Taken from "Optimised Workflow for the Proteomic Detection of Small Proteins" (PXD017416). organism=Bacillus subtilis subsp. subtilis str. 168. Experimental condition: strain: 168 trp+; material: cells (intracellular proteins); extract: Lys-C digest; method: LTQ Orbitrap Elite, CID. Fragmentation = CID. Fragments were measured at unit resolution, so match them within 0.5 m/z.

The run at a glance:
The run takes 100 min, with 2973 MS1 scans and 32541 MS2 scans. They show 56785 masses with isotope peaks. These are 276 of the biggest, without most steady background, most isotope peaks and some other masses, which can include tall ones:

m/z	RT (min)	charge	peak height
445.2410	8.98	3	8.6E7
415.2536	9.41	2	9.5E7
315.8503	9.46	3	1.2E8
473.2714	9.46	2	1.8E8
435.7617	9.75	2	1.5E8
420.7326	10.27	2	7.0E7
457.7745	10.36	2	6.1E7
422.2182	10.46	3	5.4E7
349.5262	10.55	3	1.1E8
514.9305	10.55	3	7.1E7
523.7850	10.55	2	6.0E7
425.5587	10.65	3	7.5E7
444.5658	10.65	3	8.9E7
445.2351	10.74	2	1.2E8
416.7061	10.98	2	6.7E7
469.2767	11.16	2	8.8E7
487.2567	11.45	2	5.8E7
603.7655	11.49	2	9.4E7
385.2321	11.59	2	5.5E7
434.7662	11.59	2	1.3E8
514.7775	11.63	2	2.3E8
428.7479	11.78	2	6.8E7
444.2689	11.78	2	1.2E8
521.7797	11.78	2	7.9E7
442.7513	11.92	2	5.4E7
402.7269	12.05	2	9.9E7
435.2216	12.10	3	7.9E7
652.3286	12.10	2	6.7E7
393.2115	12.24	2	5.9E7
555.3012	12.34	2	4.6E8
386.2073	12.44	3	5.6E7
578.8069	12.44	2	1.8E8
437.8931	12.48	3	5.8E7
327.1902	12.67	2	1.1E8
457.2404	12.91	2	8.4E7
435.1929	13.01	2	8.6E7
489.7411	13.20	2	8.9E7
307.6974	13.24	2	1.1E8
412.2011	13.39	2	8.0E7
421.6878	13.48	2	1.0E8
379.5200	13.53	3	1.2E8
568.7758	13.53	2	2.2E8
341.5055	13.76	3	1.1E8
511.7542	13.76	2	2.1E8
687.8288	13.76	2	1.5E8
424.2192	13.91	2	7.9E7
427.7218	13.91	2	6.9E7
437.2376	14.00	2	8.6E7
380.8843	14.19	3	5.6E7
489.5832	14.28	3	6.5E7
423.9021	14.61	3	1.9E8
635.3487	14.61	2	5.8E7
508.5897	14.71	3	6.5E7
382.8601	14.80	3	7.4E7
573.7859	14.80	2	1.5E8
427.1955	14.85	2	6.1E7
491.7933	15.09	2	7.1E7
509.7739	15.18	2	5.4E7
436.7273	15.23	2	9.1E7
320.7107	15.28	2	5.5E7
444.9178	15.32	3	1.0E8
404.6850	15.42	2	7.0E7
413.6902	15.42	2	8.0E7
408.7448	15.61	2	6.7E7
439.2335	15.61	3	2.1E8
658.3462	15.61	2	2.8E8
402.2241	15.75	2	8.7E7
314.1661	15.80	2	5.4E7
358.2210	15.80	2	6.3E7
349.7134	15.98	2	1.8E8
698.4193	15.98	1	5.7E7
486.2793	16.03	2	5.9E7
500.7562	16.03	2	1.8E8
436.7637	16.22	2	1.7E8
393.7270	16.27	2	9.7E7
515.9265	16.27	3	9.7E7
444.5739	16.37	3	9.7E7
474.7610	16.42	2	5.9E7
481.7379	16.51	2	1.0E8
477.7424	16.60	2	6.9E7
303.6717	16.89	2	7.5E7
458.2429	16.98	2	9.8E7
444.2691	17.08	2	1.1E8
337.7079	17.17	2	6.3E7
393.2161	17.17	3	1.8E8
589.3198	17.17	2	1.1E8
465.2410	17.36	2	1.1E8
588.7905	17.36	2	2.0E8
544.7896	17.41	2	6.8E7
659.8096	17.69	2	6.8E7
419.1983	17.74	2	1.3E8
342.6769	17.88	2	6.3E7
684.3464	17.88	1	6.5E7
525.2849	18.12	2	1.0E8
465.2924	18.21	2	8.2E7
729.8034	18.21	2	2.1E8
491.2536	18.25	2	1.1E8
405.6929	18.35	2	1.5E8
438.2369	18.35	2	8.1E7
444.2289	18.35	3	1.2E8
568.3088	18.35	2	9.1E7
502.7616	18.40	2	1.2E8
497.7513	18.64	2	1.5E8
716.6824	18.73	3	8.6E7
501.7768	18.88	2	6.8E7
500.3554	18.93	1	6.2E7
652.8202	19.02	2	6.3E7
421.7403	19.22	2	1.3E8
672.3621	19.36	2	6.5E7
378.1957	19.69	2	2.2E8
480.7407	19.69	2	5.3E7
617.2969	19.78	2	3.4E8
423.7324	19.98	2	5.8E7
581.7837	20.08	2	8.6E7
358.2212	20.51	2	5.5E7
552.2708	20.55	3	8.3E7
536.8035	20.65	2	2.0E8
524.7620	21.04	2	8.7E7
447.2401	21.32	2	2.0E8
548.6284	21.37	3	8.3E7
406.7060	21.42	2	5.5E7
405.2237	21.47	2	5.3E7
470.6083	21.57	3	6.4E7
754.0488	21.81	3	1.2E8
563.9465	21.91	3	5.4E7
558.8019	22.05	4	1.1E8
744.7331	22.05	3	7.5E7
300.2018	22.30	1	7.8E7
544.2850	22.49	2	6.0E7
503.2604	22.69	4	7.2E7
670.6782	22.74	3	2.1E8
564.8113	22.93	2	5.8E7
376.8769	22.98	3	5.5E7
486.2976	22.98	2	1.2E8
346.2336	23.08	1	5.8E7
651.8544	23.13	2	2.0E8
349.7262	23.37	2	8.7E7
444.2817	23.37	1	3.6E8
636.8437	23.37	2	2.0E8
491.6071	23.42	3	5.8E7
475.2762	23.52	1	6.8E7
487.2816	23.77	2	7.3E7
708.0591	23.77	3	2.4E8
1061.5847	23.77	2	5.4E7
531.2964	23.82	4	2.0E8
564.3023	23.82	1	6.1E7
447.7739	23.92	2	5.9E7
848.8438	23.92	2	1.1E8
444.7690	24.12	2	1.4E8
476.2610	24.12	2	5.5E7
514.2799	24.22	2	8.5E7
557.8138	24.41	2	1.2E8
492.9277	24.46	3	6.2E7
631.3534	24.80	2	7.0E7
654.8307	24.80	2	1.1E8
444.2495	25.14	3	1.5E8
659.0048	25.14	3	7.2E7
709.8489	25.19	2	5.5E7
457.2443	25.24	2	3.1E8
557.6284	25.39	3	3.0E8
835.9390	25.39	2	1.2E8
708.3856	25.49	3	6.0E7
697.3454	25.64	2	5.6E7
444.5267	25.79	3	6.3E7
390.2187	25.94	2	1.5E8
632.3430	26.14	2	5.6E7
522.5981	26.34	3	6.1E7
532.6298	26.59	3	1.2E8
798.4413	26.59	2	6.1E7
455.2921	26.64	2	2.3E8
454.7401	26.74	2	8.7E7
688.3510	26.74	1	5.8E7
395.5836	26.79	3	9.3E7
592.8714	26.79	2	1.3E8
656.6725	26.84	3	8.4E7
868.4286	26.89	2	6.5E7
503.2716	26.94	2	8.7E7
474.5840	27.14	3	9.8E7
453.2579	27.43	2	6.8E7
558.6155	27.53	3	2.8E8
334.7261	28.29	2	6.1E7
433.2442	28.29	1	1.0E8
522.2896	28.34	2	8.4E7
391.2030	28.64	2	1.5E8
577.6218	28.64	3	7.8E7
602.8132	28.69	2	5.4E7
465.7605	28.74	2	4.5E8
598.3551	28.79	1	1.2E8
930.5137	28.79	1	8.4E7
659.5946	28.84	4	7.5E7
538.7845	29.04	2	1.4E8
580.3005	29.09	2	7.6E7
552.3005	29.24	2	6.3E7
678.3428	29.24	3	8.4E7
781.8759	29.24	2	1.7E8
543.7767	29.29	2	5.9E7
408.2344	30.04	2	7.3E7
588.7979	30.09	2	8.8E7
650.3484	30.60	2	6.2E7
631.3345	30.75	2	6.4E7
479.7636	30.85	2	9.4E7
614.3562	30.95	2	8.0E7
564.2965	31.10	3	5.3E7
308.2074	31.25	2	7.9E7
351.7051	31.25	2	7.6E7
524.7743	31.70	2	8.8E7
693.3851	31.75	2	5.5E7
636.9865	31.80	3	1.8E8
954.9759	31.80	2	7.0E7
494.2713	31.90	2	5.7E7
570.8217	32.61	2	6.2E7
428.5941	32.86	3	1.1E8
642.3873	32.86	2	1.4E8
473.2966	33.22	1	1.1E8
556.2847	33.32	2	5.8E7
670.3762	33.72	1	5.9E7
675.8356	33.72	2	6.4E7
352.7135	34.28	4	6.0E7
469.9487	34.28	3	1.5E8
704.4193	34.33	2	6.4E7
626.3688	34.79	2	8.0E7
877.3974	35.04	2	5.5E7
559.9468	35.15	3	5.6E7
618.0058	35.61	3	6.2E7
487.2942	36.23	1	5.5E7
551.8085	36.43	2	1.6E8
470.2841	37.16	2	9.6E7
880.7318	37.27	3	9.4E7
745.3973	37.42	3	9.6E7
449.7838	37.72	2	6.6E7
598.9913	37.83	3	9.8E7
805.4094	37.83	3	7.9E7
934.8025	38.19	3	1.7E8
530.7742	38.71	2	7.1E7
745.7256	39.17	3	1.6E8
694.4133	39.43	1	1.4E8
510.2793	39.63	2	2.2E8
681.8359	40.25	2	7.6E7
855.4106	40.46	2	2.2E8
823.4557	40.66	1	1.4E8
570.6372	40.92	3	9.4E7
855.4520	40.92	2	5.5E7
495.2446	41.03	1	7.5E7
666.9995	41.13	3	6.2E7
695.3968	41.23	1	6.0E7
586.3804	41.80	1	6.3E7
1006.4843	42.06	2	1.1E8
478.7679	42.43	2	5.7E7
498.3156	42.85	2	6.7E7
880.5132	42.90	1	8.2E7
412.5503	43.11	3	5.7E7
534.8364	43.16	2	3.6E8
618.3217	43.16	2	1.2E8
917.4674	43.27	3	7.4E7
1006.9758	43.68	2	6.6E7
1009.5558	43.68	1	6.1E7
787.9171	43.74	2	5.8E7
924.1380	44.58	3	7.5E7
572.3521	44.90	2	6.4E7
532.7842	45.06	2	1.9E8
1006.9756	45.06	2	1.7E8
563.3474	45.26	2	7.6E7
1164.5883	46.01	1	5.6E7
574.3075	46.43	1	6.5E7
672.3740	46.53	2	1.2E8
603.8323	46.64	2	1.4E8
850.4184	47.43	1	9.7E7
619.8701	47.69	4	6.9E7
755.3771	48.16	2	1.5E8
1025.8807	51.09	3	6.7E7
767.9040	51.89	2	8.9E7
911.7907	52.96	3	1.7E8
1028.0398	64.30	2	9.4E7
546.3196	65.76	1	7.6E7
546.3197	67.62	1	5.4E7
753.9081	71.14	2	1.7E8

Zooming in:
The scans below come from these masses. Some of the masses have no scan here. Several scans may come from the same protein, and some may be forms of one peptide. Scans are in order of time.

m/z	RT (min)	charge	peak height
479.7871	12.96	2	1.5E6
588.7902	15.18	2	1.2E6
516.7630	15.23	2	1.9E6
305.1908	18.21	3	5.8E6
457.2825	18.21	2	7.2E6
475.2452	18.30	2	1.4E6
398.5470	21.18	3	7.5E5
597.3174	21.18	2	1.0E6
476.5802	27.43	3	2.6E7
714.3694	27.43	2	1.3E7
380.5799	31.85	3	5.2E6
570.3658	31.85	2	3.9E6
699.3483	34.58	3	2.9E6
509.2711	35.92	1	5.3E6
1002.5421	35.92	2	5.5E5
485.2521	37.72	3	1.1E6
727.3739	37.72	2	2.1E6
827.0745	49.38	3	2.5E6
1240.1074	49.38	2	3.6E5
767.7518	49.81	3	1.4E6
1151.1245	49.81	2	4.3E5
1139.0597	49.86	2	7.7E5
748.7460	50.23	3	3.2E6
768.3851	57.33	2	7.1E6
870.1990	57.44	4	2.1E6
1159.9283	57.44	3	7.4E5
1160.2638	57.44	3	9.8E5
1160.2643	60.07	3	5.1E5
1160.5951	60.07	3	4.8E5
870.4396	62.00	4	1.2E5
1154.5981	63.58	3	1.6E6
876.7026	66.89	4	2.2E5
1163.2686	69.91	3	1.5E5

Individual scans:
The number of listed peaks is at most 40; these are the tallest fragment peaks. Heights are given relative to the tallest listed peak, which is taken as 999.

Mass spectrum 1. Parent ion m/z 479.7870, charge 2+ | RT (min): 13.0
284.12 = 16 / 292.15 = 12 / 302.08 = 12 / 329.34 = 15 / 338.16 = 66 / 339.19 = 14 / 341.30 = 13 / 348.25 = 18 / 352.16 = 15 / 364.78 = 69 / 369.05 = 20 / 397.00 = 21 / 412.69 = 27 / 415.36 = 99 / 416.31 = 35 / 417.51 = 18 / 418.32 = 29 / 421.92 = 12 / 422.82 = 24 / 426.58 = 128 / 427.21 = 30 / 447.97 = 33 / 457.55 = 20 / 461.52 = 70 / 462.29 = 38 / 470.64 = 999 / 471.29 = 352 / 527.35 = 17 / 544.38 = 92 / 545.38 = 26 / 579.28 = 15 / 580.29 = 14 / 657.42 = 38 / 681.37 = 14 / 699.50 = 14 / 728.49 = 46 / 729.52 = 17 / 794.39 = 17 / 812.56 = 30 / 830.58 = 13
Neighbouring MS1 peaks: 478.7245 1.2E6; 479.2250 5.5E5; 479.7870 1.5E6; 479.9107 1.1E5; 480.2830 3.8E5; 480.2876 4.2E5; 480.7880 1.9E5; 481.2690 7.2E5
Sequence: ETAIQRLK, probability 0.99
From: Glutamate--tRNA ligase (gltX, P22250)
Assignments:
| m/z | ion |
|---|---|
| 416.31 | y3 |
| 544.38 | y4 |
| 657.42 | y5 |
| 728.49 | y6 |
| 364.78 | y6++ |
| 415.36 | y7++ or b4 |
| 470.64 | prec-H2O++ |
| 545.38 | y4 13C |
| 729.52 | y6 13C |

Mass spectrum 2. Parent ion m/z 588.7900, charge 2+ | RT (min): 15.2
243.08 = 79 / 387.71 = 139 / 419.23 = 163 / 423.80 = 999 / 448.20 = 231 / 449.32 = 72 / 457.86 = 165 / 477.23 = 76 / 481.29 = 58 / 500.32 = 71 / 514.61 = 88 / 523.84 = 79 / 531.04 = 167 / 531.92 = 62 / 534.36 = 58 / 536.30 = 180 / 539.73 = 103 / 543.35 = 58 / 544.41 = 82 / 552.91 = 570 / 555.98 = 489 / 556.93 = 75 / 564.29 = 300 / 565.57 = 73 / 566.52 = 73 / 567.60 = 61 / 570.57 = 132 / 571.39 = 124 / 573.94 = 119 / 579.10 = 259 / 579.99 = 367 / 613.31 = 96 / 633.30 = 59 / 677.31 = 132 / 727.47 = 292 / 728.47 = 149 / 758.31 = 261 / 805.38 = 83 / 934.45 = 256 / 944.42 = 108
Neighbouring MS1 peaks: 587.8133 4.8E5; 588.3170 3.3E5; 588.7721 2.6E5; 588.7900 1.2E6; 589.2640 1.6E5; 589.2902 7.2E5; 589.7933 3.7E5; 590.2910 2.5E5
Sequence: LEEQISSENK, probability 0.99
From: Cell division protein FtsL (ftsL, Q07867)
Assignments:
| m/z | ion |
|---|---|
| 477.23 | y4 |
| 564.29 | y5 |
| 677.31 | y6 |
| 805.38 | y7 |
| 934.45 | y8 |
| 243.08 | b2 |
| 500.32 | b4 |
| 613.31 | b5 |
| 579.99 | prec-H2O++ |

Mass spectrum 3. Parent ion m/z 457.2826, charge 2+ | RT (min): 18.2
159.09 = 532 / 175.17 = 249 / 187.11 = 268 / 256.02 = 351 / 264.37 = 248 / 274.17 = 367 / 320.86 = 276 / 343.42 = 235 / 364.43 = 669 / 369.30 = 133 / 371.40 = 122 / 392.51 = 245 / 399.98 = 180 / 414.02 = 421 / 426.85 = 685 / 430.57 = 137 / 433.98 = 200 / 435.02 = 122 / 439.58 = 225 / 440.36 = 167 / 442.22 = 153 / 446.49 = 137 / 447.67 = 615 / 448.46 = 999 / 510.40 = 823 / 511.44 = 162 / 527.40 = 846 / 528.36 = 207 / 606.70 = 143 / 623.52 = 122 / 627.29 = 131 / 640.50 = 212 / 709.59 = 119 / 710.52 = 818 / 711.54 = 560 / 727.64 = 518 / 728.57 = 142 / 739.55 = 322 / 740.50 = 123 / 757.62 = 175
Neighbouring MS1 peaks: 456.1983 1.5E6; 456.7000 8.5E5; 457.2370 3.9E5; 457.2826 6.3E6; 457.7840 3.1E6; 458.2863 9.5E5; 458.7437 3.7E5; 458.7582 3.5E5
Sequence: SVSLPRVR, probability 0.99
From: Large ribosomal subunit protein uL5 (rplE, P12877)
Assignments:
| m/z | ion |
|---|---|
| 175.17 | y1 |
| 527.40 | y4 |
| 264.37 | y4++ |
| 640.50 | y5 |
| 727.64 | y6 |
| 364.43 | y6++ |
| 414.02 | y7++ |
| 187.11 | b2 |
| 739.55 | b7 |
| 369.30 | b4-H2O |
| 159.09 | a2 |
| 274.17 | b3 or y2 |
| 320.86 | y5++ or b6++ |
| 448.46 | prec-H2O++ |
| 528.36 | y4 13C |
| 728.57 | y6 13C |
| 740.50 | b7 13C |

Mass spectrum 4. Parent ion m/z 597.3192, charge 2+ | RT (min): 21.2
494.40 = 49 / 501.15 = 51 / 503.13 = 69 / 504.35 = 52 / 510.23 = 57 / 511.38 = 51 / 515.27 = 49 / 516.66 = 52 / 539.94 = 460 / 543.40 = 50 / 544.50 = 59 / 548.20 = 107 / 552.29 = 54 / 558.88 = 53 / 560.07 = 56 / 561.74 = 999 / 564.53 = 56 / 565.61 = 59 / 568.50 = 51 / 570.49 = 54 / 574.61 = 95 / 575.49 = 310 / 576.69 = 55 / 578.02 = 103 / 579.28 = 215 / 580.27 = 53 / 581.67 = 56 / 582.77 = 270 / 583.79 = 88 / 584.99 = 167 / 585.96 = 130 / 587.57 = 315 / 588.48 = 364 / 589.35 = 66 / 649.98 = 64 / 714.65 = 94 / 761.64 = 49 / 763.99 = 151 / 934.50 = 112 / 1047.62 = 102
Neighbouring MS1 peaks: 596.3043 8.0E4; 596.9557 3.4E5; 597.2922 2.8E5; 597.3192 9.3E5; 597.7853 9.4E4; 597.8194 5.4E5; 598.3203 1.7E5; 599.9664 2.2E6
Sequence: DGRGNYTLGIK, probability 0.98
From: Large ribosomal subunit protein uL5 (rplE, P12877)
Assignments:
| m/z | ion |
|---|---|
| 539.94 | y10++ |
| 934.50 | b9 |
| 1047.62 | b10 |
| 588.48 | prec-H2O++ |

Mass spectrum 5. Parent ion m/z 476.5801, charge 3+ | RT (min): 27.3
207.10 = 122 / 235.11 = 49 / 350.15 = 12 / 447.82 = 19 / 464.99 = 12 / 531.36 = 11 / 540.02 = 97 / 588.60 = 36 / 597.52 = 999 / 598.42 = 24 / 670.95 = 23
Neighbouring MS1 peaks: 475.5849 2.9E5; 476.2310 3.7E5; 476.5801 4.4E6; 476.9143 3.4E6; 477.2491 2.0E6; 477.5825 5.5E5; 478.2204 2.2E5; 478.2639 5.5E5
Sequence: SFDGRGNYTLGIK, probability 0.90
From: Large ribosomal subunit protein uL5 (rplE, P12877)
Assignments:
| m/z | ion |
|---|---|
| 531.36 | y5 |
| 540.02 | y10++ |
| 597.52 | y11++ |
| 670.95 | y12++ |
| 235.11 | b2 |
| 350.15 | b3 |
| 588.60 | y11-H2O++ |
| 207.10 | a2 |

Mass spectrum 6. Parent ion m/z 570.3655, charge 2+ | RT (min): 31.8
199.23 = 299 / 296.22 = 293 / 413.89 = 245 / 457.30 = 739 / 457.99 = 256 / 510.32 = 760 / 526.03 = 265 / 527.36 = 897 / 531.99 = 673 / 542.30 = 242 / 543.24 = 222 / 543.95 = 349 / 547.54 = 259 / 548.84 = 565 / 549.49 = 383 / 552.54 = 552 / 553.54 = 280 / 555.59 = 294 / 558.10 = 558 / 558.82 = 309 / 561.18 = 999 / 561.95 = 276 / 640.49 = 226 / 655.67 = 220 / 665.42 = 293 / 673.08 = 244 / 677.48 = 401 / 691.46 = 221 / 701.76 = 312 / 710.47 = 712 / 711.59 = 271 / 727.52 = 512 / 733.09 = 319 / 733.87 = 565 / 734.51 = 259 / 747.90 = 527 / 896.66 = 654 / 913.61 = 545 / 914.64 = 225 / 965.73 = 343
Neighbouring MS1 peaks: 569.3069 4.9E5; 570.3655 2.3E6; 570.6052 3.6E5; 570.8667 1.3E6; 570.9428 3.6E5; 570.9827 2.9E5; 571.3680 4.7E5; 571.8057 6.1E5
Against scan 3, this peptide measures about 226.17 Da heavier. Recurring here: that scan's y4, y5, y6 and y7++. Moved by the same mass: that scan's b7 to 965.73 (b9 here).
Sequence: LISVSLPRVR, probability 0.99
From: Large ribosomal subunit protein uL5 (rplE, P12877)
Assignments:
| m/z | ion |
|---|---|
| 527.36 | y4 |
| 640.49 | y5 |
| 727.52 | y6 |
| 413.89 | y7++ |
| 913.61 | y8 |
| 457.30 | y8++ |
| 710.47 | b7 |
| 965.73 | b9 |
| 296.22 | b3-H2O |
| 199.23 | a2 |
| 561.18 | prec-H2O++ |
| 711.59 | b7 13C |
| 914.64 | y8 13C |

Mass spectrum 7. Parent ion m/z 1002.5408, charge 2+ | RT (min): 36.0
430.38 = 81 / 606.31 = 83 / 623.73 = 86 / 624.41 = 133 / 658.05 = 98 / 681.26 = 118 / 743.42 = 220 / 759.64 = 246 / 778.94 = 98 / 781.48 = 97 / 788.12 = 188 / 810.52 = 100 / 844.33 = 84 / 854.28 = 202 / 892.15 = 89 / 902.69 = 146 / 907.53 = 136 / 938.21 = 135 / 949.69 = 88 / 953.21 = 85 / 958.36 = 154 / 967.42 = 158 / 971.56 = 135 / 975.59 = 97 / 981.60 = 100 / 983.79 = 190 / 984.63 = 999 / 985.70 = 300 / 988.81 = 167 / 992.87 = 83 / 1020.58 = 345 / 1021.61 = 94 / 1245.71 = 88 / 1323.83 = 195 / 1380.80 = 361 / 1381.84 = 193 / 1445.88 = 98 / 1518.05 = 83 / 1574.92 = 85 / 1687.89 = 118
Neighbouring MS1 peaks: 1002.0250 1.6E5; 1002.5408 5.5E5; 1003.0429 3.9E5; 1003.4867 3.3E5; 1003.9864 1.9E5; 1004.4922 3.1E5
Sequence: VTGQTHGPELPQSIELIGK, probability 0.99
From: Glutamate--tRNA ligase (gltX, P22250)
Assignments:
| m/z | ion |
|---|---|
| 430.38 | y4 |
| 984.63 | y9 |
| 1323.83 | y12 |
| 1380.80 | y13 |
| 902.69 | y17++ |
| 953.21 | y18++ |
| 624.41 | b6 |
| 681.26 | b7 |
| 907.53 | b9 |
| 1020.58 | b10 |
| 1245.71 | b12 |
| 1445.88 | b14 |
| 1574.92 | b15 |
| 788.12 | b15++ |
| 1687.89 | b16 |
| 606.31 | b6-H2O |
| 759.64 | y7 or y14++ |
| 985.70 | y9 13C |
| 1021.61 | b10 13C |
| 1381.84 | y13 13C |

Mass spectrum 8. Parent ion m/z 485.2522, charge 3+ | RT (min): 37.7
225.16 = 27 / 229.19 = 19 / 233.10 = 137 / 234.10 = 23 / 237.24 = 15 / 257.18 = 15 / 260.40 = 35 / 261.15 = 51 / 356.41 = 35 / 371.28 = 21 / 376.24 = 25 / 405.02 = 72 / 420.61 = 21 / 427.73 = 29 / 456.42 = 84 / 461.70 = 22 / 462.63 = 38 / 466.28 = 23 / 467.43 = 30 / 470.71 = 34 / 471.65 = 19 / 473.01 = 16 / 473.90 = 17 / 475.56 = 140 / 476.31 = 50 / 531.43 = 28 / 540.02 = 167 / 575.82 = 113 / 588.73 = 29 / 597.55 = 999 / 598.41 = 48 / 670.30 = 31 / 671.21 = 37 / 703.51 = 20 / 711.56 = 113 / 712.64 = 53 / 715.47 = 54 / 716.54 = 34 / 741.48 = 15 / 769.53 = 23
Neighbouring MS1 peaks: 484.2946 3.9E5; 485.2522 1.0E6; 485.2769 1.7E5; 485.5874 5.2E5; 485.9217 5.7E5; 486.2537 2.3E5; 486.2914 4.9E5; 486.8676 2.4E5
Against scan 5, this peptide measures about 26.02 Da heavier. The peaks in common include scan 5's y5, y10++ and y11++. Moved by the same mass: scan 5's b2 to 261.15, b3 to 376.24.
Sequence: [Delta:H(2)C(2)]-SFDGRGNYTLGIK, probability 0.80
From: Large ribosomal subunit protein uL5 (rplE, P12877), if the peptide is right
Assignments:
| m/z | ion |
|---|---|
| 260.40 | y2 |
| 531.43 | y5 |
| 405.02 | y7++ |
| 540.02 | y10++ |
| 597.55 | y11++ |
| 261.15 | b2 |
| 376.24 | b3 |
| 233.10 | a2 |

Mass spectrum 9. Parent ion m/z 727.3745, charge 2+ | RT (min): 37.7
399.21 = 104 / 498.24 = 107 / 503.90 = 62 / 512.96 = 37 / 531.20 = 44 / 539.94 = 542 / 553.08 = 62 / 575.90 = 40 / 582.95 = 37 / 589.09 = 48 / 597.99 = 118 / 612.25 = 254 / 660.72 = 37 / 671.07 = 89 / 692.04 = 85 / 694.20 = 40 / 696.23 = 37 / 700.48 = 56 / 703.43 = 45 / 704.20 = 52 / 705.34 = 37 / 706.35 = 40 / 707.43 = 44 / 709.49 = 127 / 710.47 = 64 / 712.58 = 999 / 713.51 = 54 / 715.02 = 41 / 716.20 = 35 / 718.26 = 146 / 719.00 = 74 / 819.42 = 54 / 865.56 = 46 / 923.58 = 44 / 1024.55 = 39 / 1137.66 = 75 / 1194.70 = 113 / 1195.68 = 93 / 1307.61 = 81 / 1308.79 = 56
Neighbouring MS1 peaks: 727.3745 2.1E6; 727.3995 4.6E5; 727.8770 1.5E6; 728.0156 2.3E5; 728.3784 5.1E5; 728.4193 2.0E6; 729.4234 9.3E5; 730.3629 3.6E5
Compared with scan 4, this peptide measures about 260.11 Da heavier. Shared peaks include scan 4's y10++. Moved by the same mass: scan 4's b9 to 1194.70 (b11 here), b10 to 1307.61 (b12 here).
Sequence: [Delta:H(2)C(2)]-SFDGRGNYTLGIK, probability 0.85
From: Large ribosomal subunit protein uL5 (rplE, P12877)
Assignments:
| m/z | ion |
|---|---|
| 865.56 | y8 |
| 539.94 | y10++ |
| 671.07 | y12++ |
| 923.58 | b8 |
| 1024.55 | b9 |
| 1137.66 | b10 |
| 1194.70 | b11 |
| 1307.61 | b12 |
| 718.26 | prec-H2O++ |
| 1195.68 | b11 13C |
| 1308.79 | b12 13C |

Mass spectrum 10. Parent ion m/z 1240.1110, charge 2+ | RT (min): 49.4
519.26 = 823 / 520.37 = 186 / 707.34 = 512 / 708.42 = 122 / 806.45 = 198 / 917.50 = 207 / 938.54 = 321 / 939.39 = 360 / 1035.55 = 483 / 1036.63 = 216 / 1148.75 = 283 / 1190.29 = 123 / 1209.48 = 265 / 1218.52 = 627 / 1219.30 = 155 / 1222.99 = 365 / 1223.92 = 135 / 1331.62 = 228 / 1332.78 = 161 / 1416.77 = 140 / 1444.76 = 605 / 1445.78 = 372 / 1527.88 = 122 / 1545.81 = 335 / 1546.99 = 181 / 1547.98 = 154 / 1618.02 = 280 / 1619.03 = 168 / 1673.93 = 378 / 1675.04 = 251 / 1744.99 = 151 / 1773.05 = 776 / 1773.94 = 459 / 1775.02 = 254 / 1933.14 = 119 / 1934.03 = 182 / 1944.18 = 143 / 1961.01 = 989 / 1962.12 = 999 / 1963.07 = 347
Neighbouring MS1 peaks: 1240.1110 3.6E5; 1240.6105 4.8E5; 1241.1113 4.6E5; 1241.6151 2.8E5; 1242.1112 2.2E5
Sequence: TTANTDEEARELLTQVGMPFQK, probability 0.90
From: Large ribosomal subunit protein uL5 (rplE, P12877)
Assignments:
| m/z | ion |
|---|---|
| 519.26 | y4 |
| 707.34 | y6 |
| 806.45 | y7 |
| 1035.55 | y9 |
| 1148.75 | y10 |
| 1618.02 | y14 |
| 938.54 | y16++ |
| 1218.52 | b11 |
| 1331.62 | b12 |
| 1444.76 | b13 |
| 1545.81 | b14 |
| 1673.93 | b15 |
| 1773.05 | b16 |
| 1961.01 | b18 |
| 917.50 | y8-NH3 |
| 1527.88 | b14-H2O |
| 1416.77 | a13 |
| 1744.99 | a16 |
| 520.37 | y4 13C |
| 708.42 | y6 13C |
| 1036.63 | y9 13C |
| 1332.78 | b12 13C |
| 1445.78 | b13 13C |
| 1619.03 | y14 13C |
| 1675.04 | b15 13C |
| 1773.94 | b16 13C |
| 1962.12 | b18 13C |

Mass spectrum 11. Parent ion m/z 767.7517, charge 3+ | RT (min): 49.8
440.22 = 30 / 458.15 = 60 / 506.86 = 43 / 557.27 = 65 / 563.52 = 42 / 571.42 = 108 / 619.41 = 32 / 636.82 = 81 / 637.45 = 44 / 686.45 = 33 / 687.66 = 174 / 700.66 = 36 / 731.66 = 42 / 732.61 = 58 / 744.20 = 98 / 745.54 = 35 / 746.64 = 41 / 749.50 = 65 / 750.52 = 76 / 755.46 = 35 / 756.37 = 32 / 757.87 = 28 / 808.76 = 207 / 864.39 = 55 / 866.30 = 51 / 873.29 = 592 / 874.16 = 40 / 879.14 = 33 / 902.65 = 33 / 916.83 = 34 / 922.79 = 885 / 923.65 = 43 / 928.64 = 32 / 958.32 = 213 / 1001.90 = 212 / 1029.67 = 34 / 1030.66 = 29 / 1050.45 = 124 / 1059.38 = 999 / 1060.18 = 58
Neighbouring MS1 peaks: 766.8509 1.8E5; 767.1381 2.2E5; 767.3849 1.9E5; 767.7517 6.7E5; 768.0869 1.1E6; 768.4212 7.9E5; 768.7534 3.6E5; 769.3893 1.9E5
Sequence: AIDSAVEELTFIAGQK[Carbamidomethyl]PVVTR, probability 0.85
From: Large ribosomal subunit protein uL5 (rplE, P12877)
Assignments:
| m/z | ion |
|---|---|
| 571.42 | y5 |
| 563.52 | y10++ |
| 636.82 | y11++ |
| 687.66 | y12++ |
| 808.76 | y14++ |
| 873.29 | y15++ |
| 922.79 | y16++ |
| 958.32 | y17++ |
| 1001.90 | y18++ |
| 1059.38 | y19++ |
| 458.15 | b5 |
| 557.27 | b6 |
| 686.45 | b7 |
| 928.64 | b9 |
| 1029.67 | b10 |
| 440.22 | b5-H2O |
| 744.20 | y13++ or y20+++ |
| 1050.45 | y19-H2O++ or y19-NH3++ |

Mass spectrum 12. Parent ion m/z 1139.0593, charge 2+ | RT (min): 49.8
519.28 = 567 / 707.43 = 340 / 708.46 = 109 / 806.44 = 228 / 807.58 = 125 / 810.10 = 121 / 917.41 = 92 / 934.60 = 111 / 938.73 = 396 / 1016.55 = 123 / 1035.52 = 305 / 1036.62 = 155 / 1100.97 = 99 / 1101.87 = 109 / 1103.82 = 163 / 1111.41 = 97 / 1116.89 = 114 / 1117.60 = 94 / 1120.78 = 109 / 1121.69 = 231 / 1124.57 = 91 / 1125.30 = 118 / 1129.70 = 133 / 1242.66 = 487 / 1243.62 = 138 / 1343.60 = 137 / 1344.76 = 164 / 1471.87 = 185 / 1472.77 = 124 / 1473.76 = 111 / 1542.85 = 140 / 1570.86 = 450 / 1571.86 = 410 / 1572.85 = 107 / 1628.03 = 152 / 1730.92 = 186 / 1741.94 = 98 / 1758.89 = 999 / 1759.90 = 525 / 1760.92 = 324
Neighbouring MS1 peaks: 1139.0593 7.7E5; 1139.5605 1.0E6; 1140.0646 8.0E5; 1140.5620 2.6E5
Relative to scan 10, this peptide measures about 202.10 Da lighter. The peaks in common include that scan's y4, y6, y7, y9 and y16++. Moved by the same mass: scan 10's b11 to 1016.55 (b9 here), b12 to 1129.70 (b10 here), b13 to 1242.66 (b11 here), b14 to 1343.60 (b12 here), b15 to 1471.87 (b13 here).
Sequence: ANTDEEARELLTQVGMPFQK, probability 0.99
From: Large ribosomal subunit protein uL5 (rplE, P12877)
Assignments:
| m/z | ion |
|---|---|
| 519.28 | y4 |
| 707.43 | y6 |
| 806.44 | y7 |
| 934.60 | y8 |
| 1035.52 | y9 |
| 938.73 | y16++ |
| 1103.82 | y19++ |
| 1016.55 | b9 |
| 1129.70 | b10 |
| 1242.66 | b11 |
| 1343.60 | b12 |
| 1471.87 | b13 |
| 1570.86 | b14 |
| 1628.03 | b15 |
| 1758.89 | b16 |
| 917.41 | y8-NH3 |
| 1741.94 | b16-NH3 |
| 1542.85 | a14 |
| 1730.92 | a16 |
| 708.46 | y6 13C |
| 807.58 | y7 13C |
| 1036.62 | y9 13C |
| 1243.62 | b11 13C |
| 1472.77 | b13 13C |
| 1571.86 | b14 13C |
| 1759.90 | b16 13C |

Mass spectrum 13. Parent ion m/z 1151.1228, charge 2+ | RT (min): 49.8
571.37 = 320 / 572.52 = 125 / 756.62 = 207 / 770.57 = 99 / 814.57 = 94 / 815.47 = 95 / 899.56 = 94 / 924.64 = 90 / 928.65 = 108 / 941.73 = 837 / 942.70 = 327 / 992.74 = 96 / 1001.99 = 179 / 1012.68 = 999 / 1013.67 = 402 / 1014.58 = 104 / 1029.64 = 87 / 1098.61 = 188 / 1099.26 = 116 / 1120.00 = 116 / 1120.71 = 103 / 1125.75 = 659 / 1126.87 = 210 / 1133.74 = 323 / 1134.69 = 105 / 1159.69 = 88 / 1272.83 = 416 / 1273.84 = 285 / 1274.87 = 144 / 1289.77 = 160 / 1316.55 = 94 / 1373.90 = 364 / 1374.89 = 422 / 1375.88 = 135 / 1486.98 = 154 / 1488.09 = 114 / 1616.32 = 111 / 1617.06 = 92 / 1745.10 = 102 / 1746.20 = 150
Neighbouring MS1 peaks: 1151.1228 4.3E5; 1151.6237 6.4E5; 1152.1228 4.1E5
Same neutral mass as scan 11, at another charge and at about the same time. Shared peaks include scan 11's b9, b10, y5 and y18++.
Sequence: AIDSAVEELTFIAGQK[Carbamidomethyl]PVVTR, probability 0.90
From: Large ribosomal subunit protein uL5 (rplE, P12877)
Assignments:
| m/z | ion |
|---|---|
| 571.37 | y5 |
| 756.62 | y6 |
| 941.73 | y8 |
| 1012.68 | y9 |
| 1125.75 | y10 |
| 1272.83 | y11 |
| 1373.90 | y12 |
| 1486.98 | y13 |
| 1745.10 | y15 |
| 1001.99 | y18++ |
| 815.47 | b8 |
| 928.65 | b9 |
| 1029.64 | b10 |
| 1289.77 | b12 |
| 924.64 | y8-NH3 |
| 992.74 | y18-H2O++ |
| 572.52 | y5 13C |
| 942.70 | y8 13C |
| 1013.67 | y9 13C |
| 1126.87 | y10 13C |
| 1273.84 | y11 13C |
| 1488.09 | y13 13C |

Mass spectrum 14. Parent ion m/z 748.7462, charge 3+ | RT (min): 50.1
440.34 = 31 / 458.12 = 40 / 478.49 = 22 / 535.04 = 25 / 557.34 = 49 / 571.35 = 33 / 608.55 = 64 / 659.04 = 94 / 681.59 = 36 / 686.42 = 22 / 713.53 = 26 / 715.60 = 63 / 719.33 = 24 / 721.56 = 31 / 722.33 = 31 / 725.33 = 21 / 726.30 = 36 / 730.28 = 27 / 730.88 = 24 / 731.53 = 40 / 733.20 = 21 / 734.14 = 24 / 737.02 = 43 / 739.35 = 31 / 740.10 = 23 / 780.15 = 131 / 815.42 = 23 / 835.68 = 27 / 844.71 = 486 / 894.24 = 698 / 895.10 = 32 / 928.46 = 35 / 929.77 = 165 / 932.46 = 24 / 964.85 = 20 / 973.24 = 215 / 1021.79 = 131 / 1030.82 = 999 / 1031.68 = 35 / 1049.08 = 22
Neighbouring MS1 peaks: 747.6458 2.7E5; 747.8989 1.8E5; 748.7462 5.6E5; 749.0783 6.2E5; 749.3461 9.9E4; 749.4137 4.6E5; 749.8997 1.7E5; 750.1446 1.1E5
Against scan 13, this peptide measures about 57.01 Da lighter. The peaks in common include scan 13's b8, b9 and y5. Shifted by that mass, divided by the ion's charge: that scan's y18++ to 973.24.
Sequence: AIDSAVEELTFIAGQKPVVTR, probability 0.99
From: Large ribosomal subunit protein uL5 (rplE, P12877)
Assignments:
| m/z | ion |
|---|---|
| 571.35 | y5 |
| 535.04 | y10++ |
| 608.55 | y11++ |
| 659.04 | y12++ |
| 715.60 | y13++ |
| 780.15 | y14++ |
| 844.71 | y15++ |
| 894.24 | y16++ |
| 929.77 | y17++ |
| 973.24 | y18++ |
| 1030.82 | y19++ |
| 458.12 | b5 |
| 557.34 | b6 |
| 686.42 | b7 |
| 815.42 | b8 |
| 928.46 | b9 |
| 1021.79 | y19-H2O++ |

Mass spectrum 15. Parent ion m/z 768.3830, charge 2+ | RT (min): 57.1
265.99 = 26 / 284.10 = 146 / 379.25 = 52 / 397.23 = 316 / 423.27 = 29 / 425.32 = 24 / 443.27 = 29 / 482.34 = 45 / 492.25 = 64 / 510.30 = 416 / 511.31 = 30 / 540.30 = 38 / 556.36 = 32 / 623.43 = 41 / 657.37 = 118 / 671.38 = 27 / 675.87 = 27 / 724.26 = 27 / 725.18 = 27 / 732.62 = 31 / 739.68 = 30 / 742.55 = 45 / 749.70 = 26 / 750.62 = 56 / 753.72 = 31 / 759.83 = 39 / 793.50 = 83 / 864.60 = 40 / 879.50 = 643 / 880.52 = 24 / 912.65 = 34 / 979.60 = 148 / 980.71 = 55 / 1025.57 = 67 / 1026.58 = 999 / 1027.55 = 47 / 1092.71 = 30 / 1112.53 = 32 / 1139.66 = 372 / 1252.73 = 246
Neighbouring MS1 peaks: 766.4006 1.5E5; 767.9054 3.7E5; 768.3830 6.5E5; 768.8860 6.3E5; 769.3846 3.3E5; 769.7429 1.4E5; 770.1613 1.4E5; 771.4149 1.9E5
Sequence: [Delta:H(2)C(2)]-EQLIFPEIDYDK, probability 0.80
From: Large ribosomal subunit protein uL5 (rplE, P12877), if the peptide is right
Assignments:
| m/z | ion |
|---|---|
| 425.32 | y3 |
| 540.30 | y4 |
| 879.50 | y7 |
| 1026.58 | y8 |
| 1139.66 | y9 |
| 1252.73 | y10 |
| 284.10 | b2 |
| 397.23 | b3 |
| 510.30 | b4 |
| 657.37 | b5 |
| 379.25 | b3-H2O |
| 492.25 | b4-H2O |
| 979.60 | b8-NH3 |
| 482.34 | a4 |
| 511.31 | b4 13C |
| 880.52 | y7 13C |
| 980.71 | b8-NH3 13C |
| 1027.55 | y8 13C |

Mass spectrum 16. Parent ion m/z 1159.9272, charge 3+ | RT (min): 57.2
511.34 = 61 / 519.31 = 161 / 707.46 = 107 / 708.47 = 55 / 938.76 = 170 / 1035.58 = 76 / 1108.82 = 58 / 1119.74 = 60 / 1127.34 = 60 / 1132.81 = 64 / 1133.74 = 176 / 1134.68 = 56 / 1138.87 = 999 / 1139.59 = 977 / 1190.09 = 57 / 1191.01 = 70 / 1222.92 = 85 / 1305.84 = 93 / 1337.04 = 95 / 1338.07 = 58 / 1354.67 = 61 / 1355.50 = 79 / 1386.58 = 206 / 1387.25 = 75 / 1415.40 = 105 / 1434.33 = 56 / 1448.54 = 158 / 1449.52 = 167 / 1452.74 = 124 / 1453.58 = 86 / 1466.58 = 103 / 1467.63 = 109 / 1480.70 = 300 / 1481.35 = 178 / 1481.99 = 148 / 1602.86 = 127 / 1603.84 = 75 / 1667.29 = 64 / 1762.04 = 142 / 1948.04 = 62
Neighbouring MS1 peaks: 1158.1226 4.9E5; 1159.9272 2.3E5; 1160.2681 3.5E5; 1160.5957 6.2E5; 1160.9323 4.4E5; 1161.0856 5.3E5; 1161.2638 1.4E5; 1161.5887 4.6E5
Relative to scan 10, this peptide measures about 998.55 Da heavier. The peaks in common include scan 10's y4, y6, y9 and y16++.
Sequence: VRGM[Oxidation]DIVIVTTANTDEEARELLTQVGMPFQK, probability 0.90
From: Large ribosomal subunit protein uL5 (rplE, P12877)
Assignments:
| m/z | ion |
|---|---|
| 519.31 | y4 |
| 707.46 | y6 |
| 1035.58 | y9 |
| 938.76 | y16++ |
| 1138.87 | y20++ |
| 1452.74 | y26++ |
| 1127.34 | y30+++ |
| 1602.86 | b15 |
| 1337.04 | b24++ |
| 1480.70 | b27++ |
| 708.47 | y6 13C |
| 1603.84 | b15 13C |

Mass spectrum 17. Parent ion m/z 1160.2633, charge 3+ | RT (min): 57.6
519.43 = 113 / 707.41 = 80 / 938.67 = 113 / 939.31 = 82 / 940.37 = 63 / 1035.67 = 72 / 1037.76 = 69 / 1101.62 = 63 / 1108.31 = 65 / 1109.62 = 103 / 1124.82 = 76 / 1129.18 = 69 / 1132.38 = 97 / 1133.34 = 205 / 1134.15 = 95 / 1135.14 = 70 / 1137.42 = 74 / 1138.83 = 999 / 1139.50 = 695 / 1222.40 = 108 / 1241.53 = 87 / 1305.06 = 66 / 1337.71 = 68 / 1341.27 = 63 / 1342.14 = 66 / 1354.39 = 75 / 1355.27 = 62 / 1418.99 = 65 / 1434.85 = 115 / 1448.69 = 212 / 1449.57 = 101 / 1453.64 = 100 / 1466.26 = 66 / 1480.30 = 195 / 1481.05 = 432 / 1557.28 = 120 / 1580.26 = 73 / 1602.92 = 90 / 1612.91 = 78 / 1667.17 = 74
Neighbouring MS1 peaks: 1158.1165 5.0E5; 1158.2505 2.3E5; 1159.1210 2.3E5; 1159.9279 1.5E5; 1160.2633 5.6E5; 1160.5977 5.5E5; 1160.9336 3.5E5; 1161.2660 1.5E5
Sequence: VRGM[Oxidation]DIVIVTTANTDEEARELLTQVGMPFQK as its M+1 isotope, probability 0.55
From: Large ribosomal subunit protein uL5 (rplE, P12877), if the peptide is right
Assignments:
| m/z | ion |
|---|---|
| 519.43 | y4 |
| 707.41 | y6 |
| 1035.67 | y9 |
| 938.67 | y16++ |
| 1138.83 | y20++ |
| 1602.92 | b15 |
| 1222.40 | b22++ |
| 1480.30 | b27++ |
| 1037.76 | y18-H2O++ |

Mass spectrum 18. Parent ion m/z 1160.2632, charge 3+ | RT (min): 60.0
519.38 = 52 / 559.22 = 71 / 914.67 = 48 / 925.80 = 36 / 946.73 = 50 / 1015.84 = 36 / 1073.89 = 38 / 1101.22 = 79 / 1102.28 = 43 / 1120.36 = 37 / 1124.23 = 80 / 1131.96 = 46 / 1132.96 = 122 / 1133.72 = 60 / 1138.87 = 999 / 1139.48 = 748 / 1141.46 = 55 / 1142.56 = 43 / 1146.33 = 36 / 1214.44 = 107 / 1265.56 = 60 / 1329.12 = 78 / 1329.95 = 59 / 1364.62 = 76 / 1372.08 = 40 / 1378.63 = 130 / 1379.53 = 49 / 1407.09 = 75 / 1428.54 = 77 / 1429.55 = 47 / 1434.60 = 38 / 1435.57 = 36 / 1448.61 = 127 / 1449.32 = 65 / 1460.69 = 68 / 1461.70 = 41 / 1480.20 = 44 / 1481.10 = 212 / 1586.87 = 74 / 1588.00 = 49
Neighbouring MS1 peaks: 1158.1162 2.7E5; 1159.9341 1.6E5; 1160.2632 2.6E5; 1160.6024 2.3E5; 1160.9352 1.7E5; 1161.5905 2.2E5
Sequence: VRGMDIVIVTTANTDEEARELLTQVGM[Oxidation]PFQK as its M+1 isotope, probability 0.45; VRGMDIVIVTTAN[Deamidated]TDEEARELLTQVGM[Oxidation]PFQK, probability 0.15; VRGMDIVIVTTANTDEEARELLTQ[Deamidated]VGM[Oxidation]PFQK, probability 0.10
From: Large ribosomal subunit protein uL5 (rplE, P12877), if the peptide is right
Assignments for the first candidate:
| m/z | ion |
|---|---|
| 519.38 | y4 |
| 946.73 | y16++ |
| 559.22 | b5 |
| 1586.87 | b15 |
| 1101.22 | b20++ |
| 1214.44 | b22++ |
| 1378.63 | b25++ |
| 1480.20 | b27++ |
| 1588.00 | b15 13C |

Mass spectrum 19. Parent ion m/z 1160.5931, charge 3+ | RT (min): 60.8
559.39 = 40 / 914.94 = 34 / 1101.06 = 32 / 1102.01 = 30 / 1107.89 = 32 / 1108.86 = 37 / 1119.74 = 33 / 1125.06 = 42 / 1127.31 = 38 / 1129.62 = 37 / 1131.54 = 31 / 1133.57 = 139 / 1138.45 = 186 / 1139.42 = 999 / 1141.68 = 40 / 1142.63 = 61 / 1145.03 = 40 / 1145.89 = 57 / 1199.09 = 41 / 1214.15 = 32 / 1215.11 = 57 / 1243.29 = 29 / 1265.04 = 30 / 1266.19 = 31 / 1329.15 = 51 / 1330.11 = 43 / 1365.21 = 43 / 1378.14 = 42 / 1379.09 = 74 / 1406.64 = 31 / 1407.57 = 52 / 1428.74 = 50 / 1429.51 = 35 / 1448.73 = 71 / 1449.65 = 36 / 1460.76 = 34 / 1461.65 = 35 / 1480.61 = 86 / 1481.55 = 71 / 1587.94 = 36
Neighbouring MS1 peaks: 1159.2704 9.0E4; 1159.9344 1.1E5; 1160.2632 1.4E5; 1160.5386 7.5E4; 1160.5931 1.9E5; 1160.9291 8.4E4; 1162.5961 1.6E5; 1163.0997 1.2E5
Sequence: VRGMDIVIVTTAN[Deamidated]TDEEARELLTQVGM[Oxidation]PFQK as its M+1 isotope, probability 0.40; VRGMDIVIVTTANTDEEARELLTQ[Deamidated]VGM[Oxidation]PFQK as its M+1 isotope, probability 0.15; VRGMDIVIVTTANTDEEARELLTQVGM[Oxidation]PFQ[Deamidated]K as its M+1 isotope, probability 0.10; VRGMDIVIVTTANTDEEARELLTQVGM[Oxidation]PFQK as its M+2 isotope, probability 0.10
Either deamidation, or the instrument picked a heavier isotope.
From: Large ribosomal subunit protein uL5 (rplE, P12877), if the peptide is right
Assignments for the first candidate:
| m/z | ion |
|---|---|
| 1406.64 | y12 |
| 1460.76 | y26++ |
| 559.39 | b5 |
| 1587.94 | b15 |
| 1329.15 | b24++ |
| 1480.61 | b27++ |
| 1138.45 | y20-H2O++ |
| 1139.42 | y20-NH3++ |

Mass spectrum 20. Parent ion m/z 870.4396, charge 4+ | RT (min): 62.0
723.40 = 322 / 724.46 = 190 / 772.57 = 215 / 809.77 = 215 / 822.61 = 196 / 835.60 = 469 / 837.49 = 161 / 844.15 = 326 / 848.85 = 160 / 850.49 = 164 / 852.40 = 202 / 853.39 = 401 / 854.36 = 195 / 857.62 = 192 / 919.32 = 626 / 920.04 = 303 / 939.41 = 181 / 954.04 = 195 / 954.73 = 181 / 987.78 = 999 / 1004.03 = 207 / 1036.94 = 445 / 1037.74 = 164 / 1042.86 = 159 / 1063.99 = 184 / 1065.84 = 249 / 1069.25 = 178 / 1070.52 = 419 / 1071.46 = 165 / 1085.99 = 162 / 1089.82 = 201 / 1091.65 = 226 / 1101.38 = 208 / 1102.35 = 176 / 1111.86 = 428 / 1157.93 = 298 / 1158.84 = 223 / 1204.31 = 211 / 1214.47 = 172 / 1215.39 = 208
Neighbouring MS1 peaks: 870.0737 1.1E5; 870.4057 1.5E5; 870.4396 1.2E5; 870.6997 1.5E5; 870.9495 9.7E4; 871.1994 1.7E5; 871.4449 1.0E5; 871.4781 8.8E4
Sequence: no reliable match

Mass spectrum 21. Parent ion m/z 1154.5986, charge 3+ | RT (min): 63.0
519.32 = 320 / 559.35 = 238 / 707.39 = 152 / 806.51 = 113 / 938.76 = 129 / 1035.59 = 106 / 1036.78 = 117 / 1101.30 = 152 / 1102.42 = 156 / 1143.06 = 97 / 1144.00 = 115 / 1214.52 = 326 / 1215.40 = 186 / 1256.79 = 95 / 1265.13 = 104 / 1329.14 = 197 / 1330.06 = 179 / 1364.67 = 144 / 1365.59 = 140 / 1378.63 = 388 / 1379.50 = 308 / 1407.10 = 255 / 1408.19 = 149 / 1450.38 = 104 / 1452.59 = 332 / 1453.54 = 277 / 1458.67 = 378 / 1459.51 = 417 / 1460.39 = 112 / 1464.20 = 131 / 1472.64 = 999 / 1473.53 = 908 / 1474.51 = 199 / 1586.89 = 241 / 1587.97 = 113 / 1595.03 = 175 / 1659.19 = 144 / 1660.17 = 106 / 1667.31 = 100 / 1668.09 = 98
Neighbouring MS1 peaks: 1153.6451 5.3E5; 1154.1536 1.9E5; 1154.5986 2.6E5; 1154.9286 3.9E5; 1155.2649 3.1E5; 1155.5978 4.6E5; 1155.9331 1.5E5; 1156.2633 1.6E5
Compared with scan 16, the neutral mass is about 15.99 Da lighter. Recurring here: scan 16's y4, y6, y9, y16++ and y26++. Shifted by that mass, divided by the ion's charge: scan 16's b15 to 1586.89, b24++ to 1329.14, b27++ to 1472.64.
Sequence: VRGMDIVIVTTANTDEEARELLTQVGMPFQK, probability 0.90
From: Large ribosomal subunit protein uL5 (rplE, P12877)
Assignments:
| m/z | ion |
|---|---|
| 519.32 | y4 |
| 707.39 | y6 |
| 806.51 | y7 |
| 1035.59 | y9 |
| 938.76 | y16++ |
| 1452.59 | y26++ |
| 559.35 | b5 |
| 1256.79 | b12 |
| 1586.89 | b15 |
| 1036.78 | b19++ |
| 1101.30 | b20++ |
| 1214.52 | b22++ |
| 1265.13 | b23++ |
| 1329.14 | b24++ |
| 1378.63 | b25++ |
| 1407.10 | b26++ |
| 1472.64 | b27++ |
| 1587.97 | b15 13C |

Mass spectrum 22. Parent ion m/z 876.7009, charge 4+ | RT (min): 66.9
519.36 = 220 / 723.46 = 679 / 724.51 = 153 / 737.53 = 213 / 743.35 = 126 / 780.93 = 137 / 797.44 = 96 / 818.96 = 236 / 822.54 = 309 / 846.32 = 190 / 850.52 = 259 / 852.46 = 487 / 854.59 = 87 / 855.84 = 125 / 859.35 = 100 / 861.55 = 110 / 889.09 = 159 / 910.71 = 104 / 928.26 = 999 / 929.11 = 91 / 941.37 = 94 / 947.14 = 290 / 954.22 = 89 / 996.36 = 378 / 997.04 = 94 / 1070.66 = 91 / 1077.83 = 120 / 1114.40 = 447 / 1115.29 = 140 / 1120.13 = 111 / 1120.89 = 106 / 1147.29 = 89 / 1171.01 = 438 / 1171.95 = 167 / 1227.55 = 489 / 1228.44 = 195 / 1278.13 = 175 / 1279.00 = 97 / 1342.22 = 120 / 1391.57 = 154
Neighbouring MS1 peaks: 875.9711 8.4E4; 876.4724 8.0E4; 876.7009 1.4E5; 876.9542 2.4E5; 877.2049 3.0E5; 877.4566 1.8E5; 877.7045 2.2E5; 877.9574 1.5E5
Sequence: [Delta:H(2)C(2)]-VRGMDIVIVTTANTDEEARELLTQVGM[Oxidation]PFQK, probability 0.25
From: Large ribosomal subunit protein uL5 (rplE, P12877), if the peptide is right
Assignments:
| m/z | ion |
|---|---|
| 519.36 | y4 |
| 723.46 | y6 |
| 822.54 | y7 |
| 1147.29 | y20++ |
| 797.44 | b7 |
| 910.71 | b8 |
| 1114.40 | b20++ |
| 743.35 | b20+++ |
| 1171.01 | b21++ |
| 1227.55 | b22++ |
| 852.46 | b23+++ |
| 1391.57 | b25++ |
| 928.26 | b25+++ |
| 1120.13 | b30+++ |
| 724.51 | y6 13C |

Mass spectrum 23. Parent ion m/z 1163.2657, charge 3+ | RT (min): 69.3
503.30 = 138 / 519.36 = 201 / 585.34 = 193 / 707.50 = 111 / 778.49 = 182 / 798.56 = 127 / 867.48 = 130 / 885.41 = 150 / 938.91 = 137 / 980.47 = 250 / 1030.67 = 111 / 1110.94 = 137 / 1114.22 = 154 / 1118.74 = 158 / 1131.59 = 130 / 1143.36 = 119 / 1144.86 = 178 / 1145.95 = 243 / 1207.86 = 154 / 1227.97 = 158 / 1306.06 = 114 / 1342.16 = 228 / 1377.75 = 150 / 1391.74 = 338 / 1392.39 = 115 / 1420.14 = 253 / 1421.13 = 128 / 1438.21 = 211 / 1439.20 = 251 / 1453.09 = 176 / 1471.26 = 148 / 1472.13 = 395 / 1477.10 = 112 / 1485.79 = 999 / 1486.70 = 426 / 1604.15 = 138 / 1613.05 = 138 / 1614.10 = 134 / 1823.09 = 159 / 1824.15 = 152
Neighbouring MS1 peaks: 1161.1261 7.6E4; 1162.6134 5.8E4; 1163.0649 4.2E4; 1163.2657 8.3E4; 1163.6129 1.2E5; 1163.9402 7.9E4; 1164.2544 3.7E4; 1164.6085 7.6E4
Sequence: [Delta:H(2)C(2)]-VRGMDIVIVTTANTDEEARELLTQVGMPFQK, probability 0.35
From: Large ribosomal subunit protein uL5 (rplE, P12877), if the peptide is right
Assignments:
| m/z | ion |
|---|---|
| 519.36 | y4 |
| 707.50 | y6 |
| 938.91 | y16++ |
| 1604.15 | y29++ |
| 585.34 | b5 |
| 1613.05 | b15 |
| 1114.22 | b20++ |
| 1342.16 | b24++ |
| 1420.14 | b26++ |
| 1131.59 | y10-NH3 |
| 1614.10 | b15 13C |

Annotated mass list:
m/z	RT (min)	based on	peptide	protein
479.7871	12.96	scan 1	ETAIQRLK	gltX
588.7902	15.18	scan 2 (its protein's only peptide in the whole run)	LEEQISSENK	ftsL (rests on one peptide)
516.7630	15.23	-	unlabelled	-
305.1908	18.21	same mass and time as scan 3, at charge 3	SVSLPRVR	rplE
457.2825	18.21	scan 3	SVSLPRVR	rplE
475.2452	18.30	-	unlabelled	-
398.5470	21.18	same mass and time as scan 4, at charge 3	DGRGNYTLGIK	rplE
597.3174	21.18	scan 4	DGRGNYTLGIK	rplE
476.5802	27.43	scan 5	SFDGRGNYTLGIK	rplE
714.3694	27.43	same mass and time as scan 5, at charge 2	SFDGRGNYTLGIK	rplE
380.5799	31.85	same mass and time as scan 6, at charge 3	LISVSLPRVR	rplE
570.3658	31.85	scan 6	LISVSLPRVR	rplE
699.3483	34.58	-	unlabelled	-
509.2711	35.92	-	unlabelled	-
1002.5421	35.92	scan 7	VTGQTHGPELPQSIELIGK	gltX
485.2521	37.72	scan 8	[Delta:H(2)C(2)]-SFDGRGNYTLGIK (uncertain)	rplE, if the peptide is right
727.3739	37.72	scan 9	[Delta:H(2)C(2)]-SFDGRGNYTLGIK	rplE
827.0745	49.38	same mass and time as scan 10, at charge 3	TTANTDEEARELLTQVGMPFQK	rplE
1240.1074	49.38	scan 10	TTANTDEEARELLTQVGMPFQK	rplE
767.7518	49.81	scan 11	AIDSAVEELTFIAGQK[Carbamidomethyl]PVVTR	rplE
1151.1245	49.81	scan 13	AIDSAVEELTFIAGQK[Carbamidomethyl]PVVTR	rplE
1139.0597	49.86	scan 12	ANTDEEARELLTQVGMPFQK	rplE
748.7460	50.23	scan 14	AIDSAVEELTFIAGQKPVVTR	rplE
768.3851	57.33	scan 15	[Delta:H(2)C(2)]-EQLIFPEIDYDK (uncertain)	rplE, if the peptide is right
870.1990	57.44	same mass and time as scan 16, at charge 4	VRGM[Oxidation]DIVIVTTANTDEEARELLTQVGMPFQK	rplE
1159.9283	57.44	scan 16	VRGM[Oxidation]DIVIVTTANTDEEARELLTQVGMPFQK	rplE
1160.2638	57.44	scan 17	VRGM[Oxidation]DIVIVTTANTDEEARELLTQVGMPFQK as its M+1 isotope (uncertain)	rplE, if the peptide is right
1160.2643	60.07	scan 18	VRGMDIVIVTTANTDEEARELLTQVGM[Oxidation]PFQK as its M+1 isotope (only a guess)	rplE, if the peptide is right
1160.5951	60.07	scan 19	VRGMDIVIVTTAN[Deamidated]TDEEARELLTQVGM[Oxidation]PFQK as its M+1 isotope (only a guess)	rplE, if the peptide is right
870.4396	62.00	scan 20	unlabelled	-
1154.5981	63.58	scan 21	VRGMDIVIVTTANTDEEARELLTQVGMPFQK	rplE
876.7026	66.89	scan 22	[Delta:H(2)C(2)]-VRGMDIVIVTTANTDEEARELLTQVGM[Oxidation]PFQK (only a guess)	rplE, if the peptide is right
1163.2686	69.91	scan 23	[Delta:H(2)C(2)]-VRGMDIVIVTTANTDEEARELLTQVGMPFQK (only a guess)	rplE, if the peptide is right

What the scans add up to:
- Scans 1 and 7: 2 peptides of Glutamate--tRNA ligase (gltX, P22250). These scans cover residues 455-481 of its 483 residues.
- Scans 3, 4, 5, 6, 9, 10, 11, 12, 13, 14, 16 and 21: 8 peptides of Large ribosomal subunit protein uL5 (rplE, P12877). These scans cover residues 49-69, 103-112, 121-133 and 149-179 of its 179 residues. Scans 8, 15, 17, 18, 19, 22 and 23 may belong here too.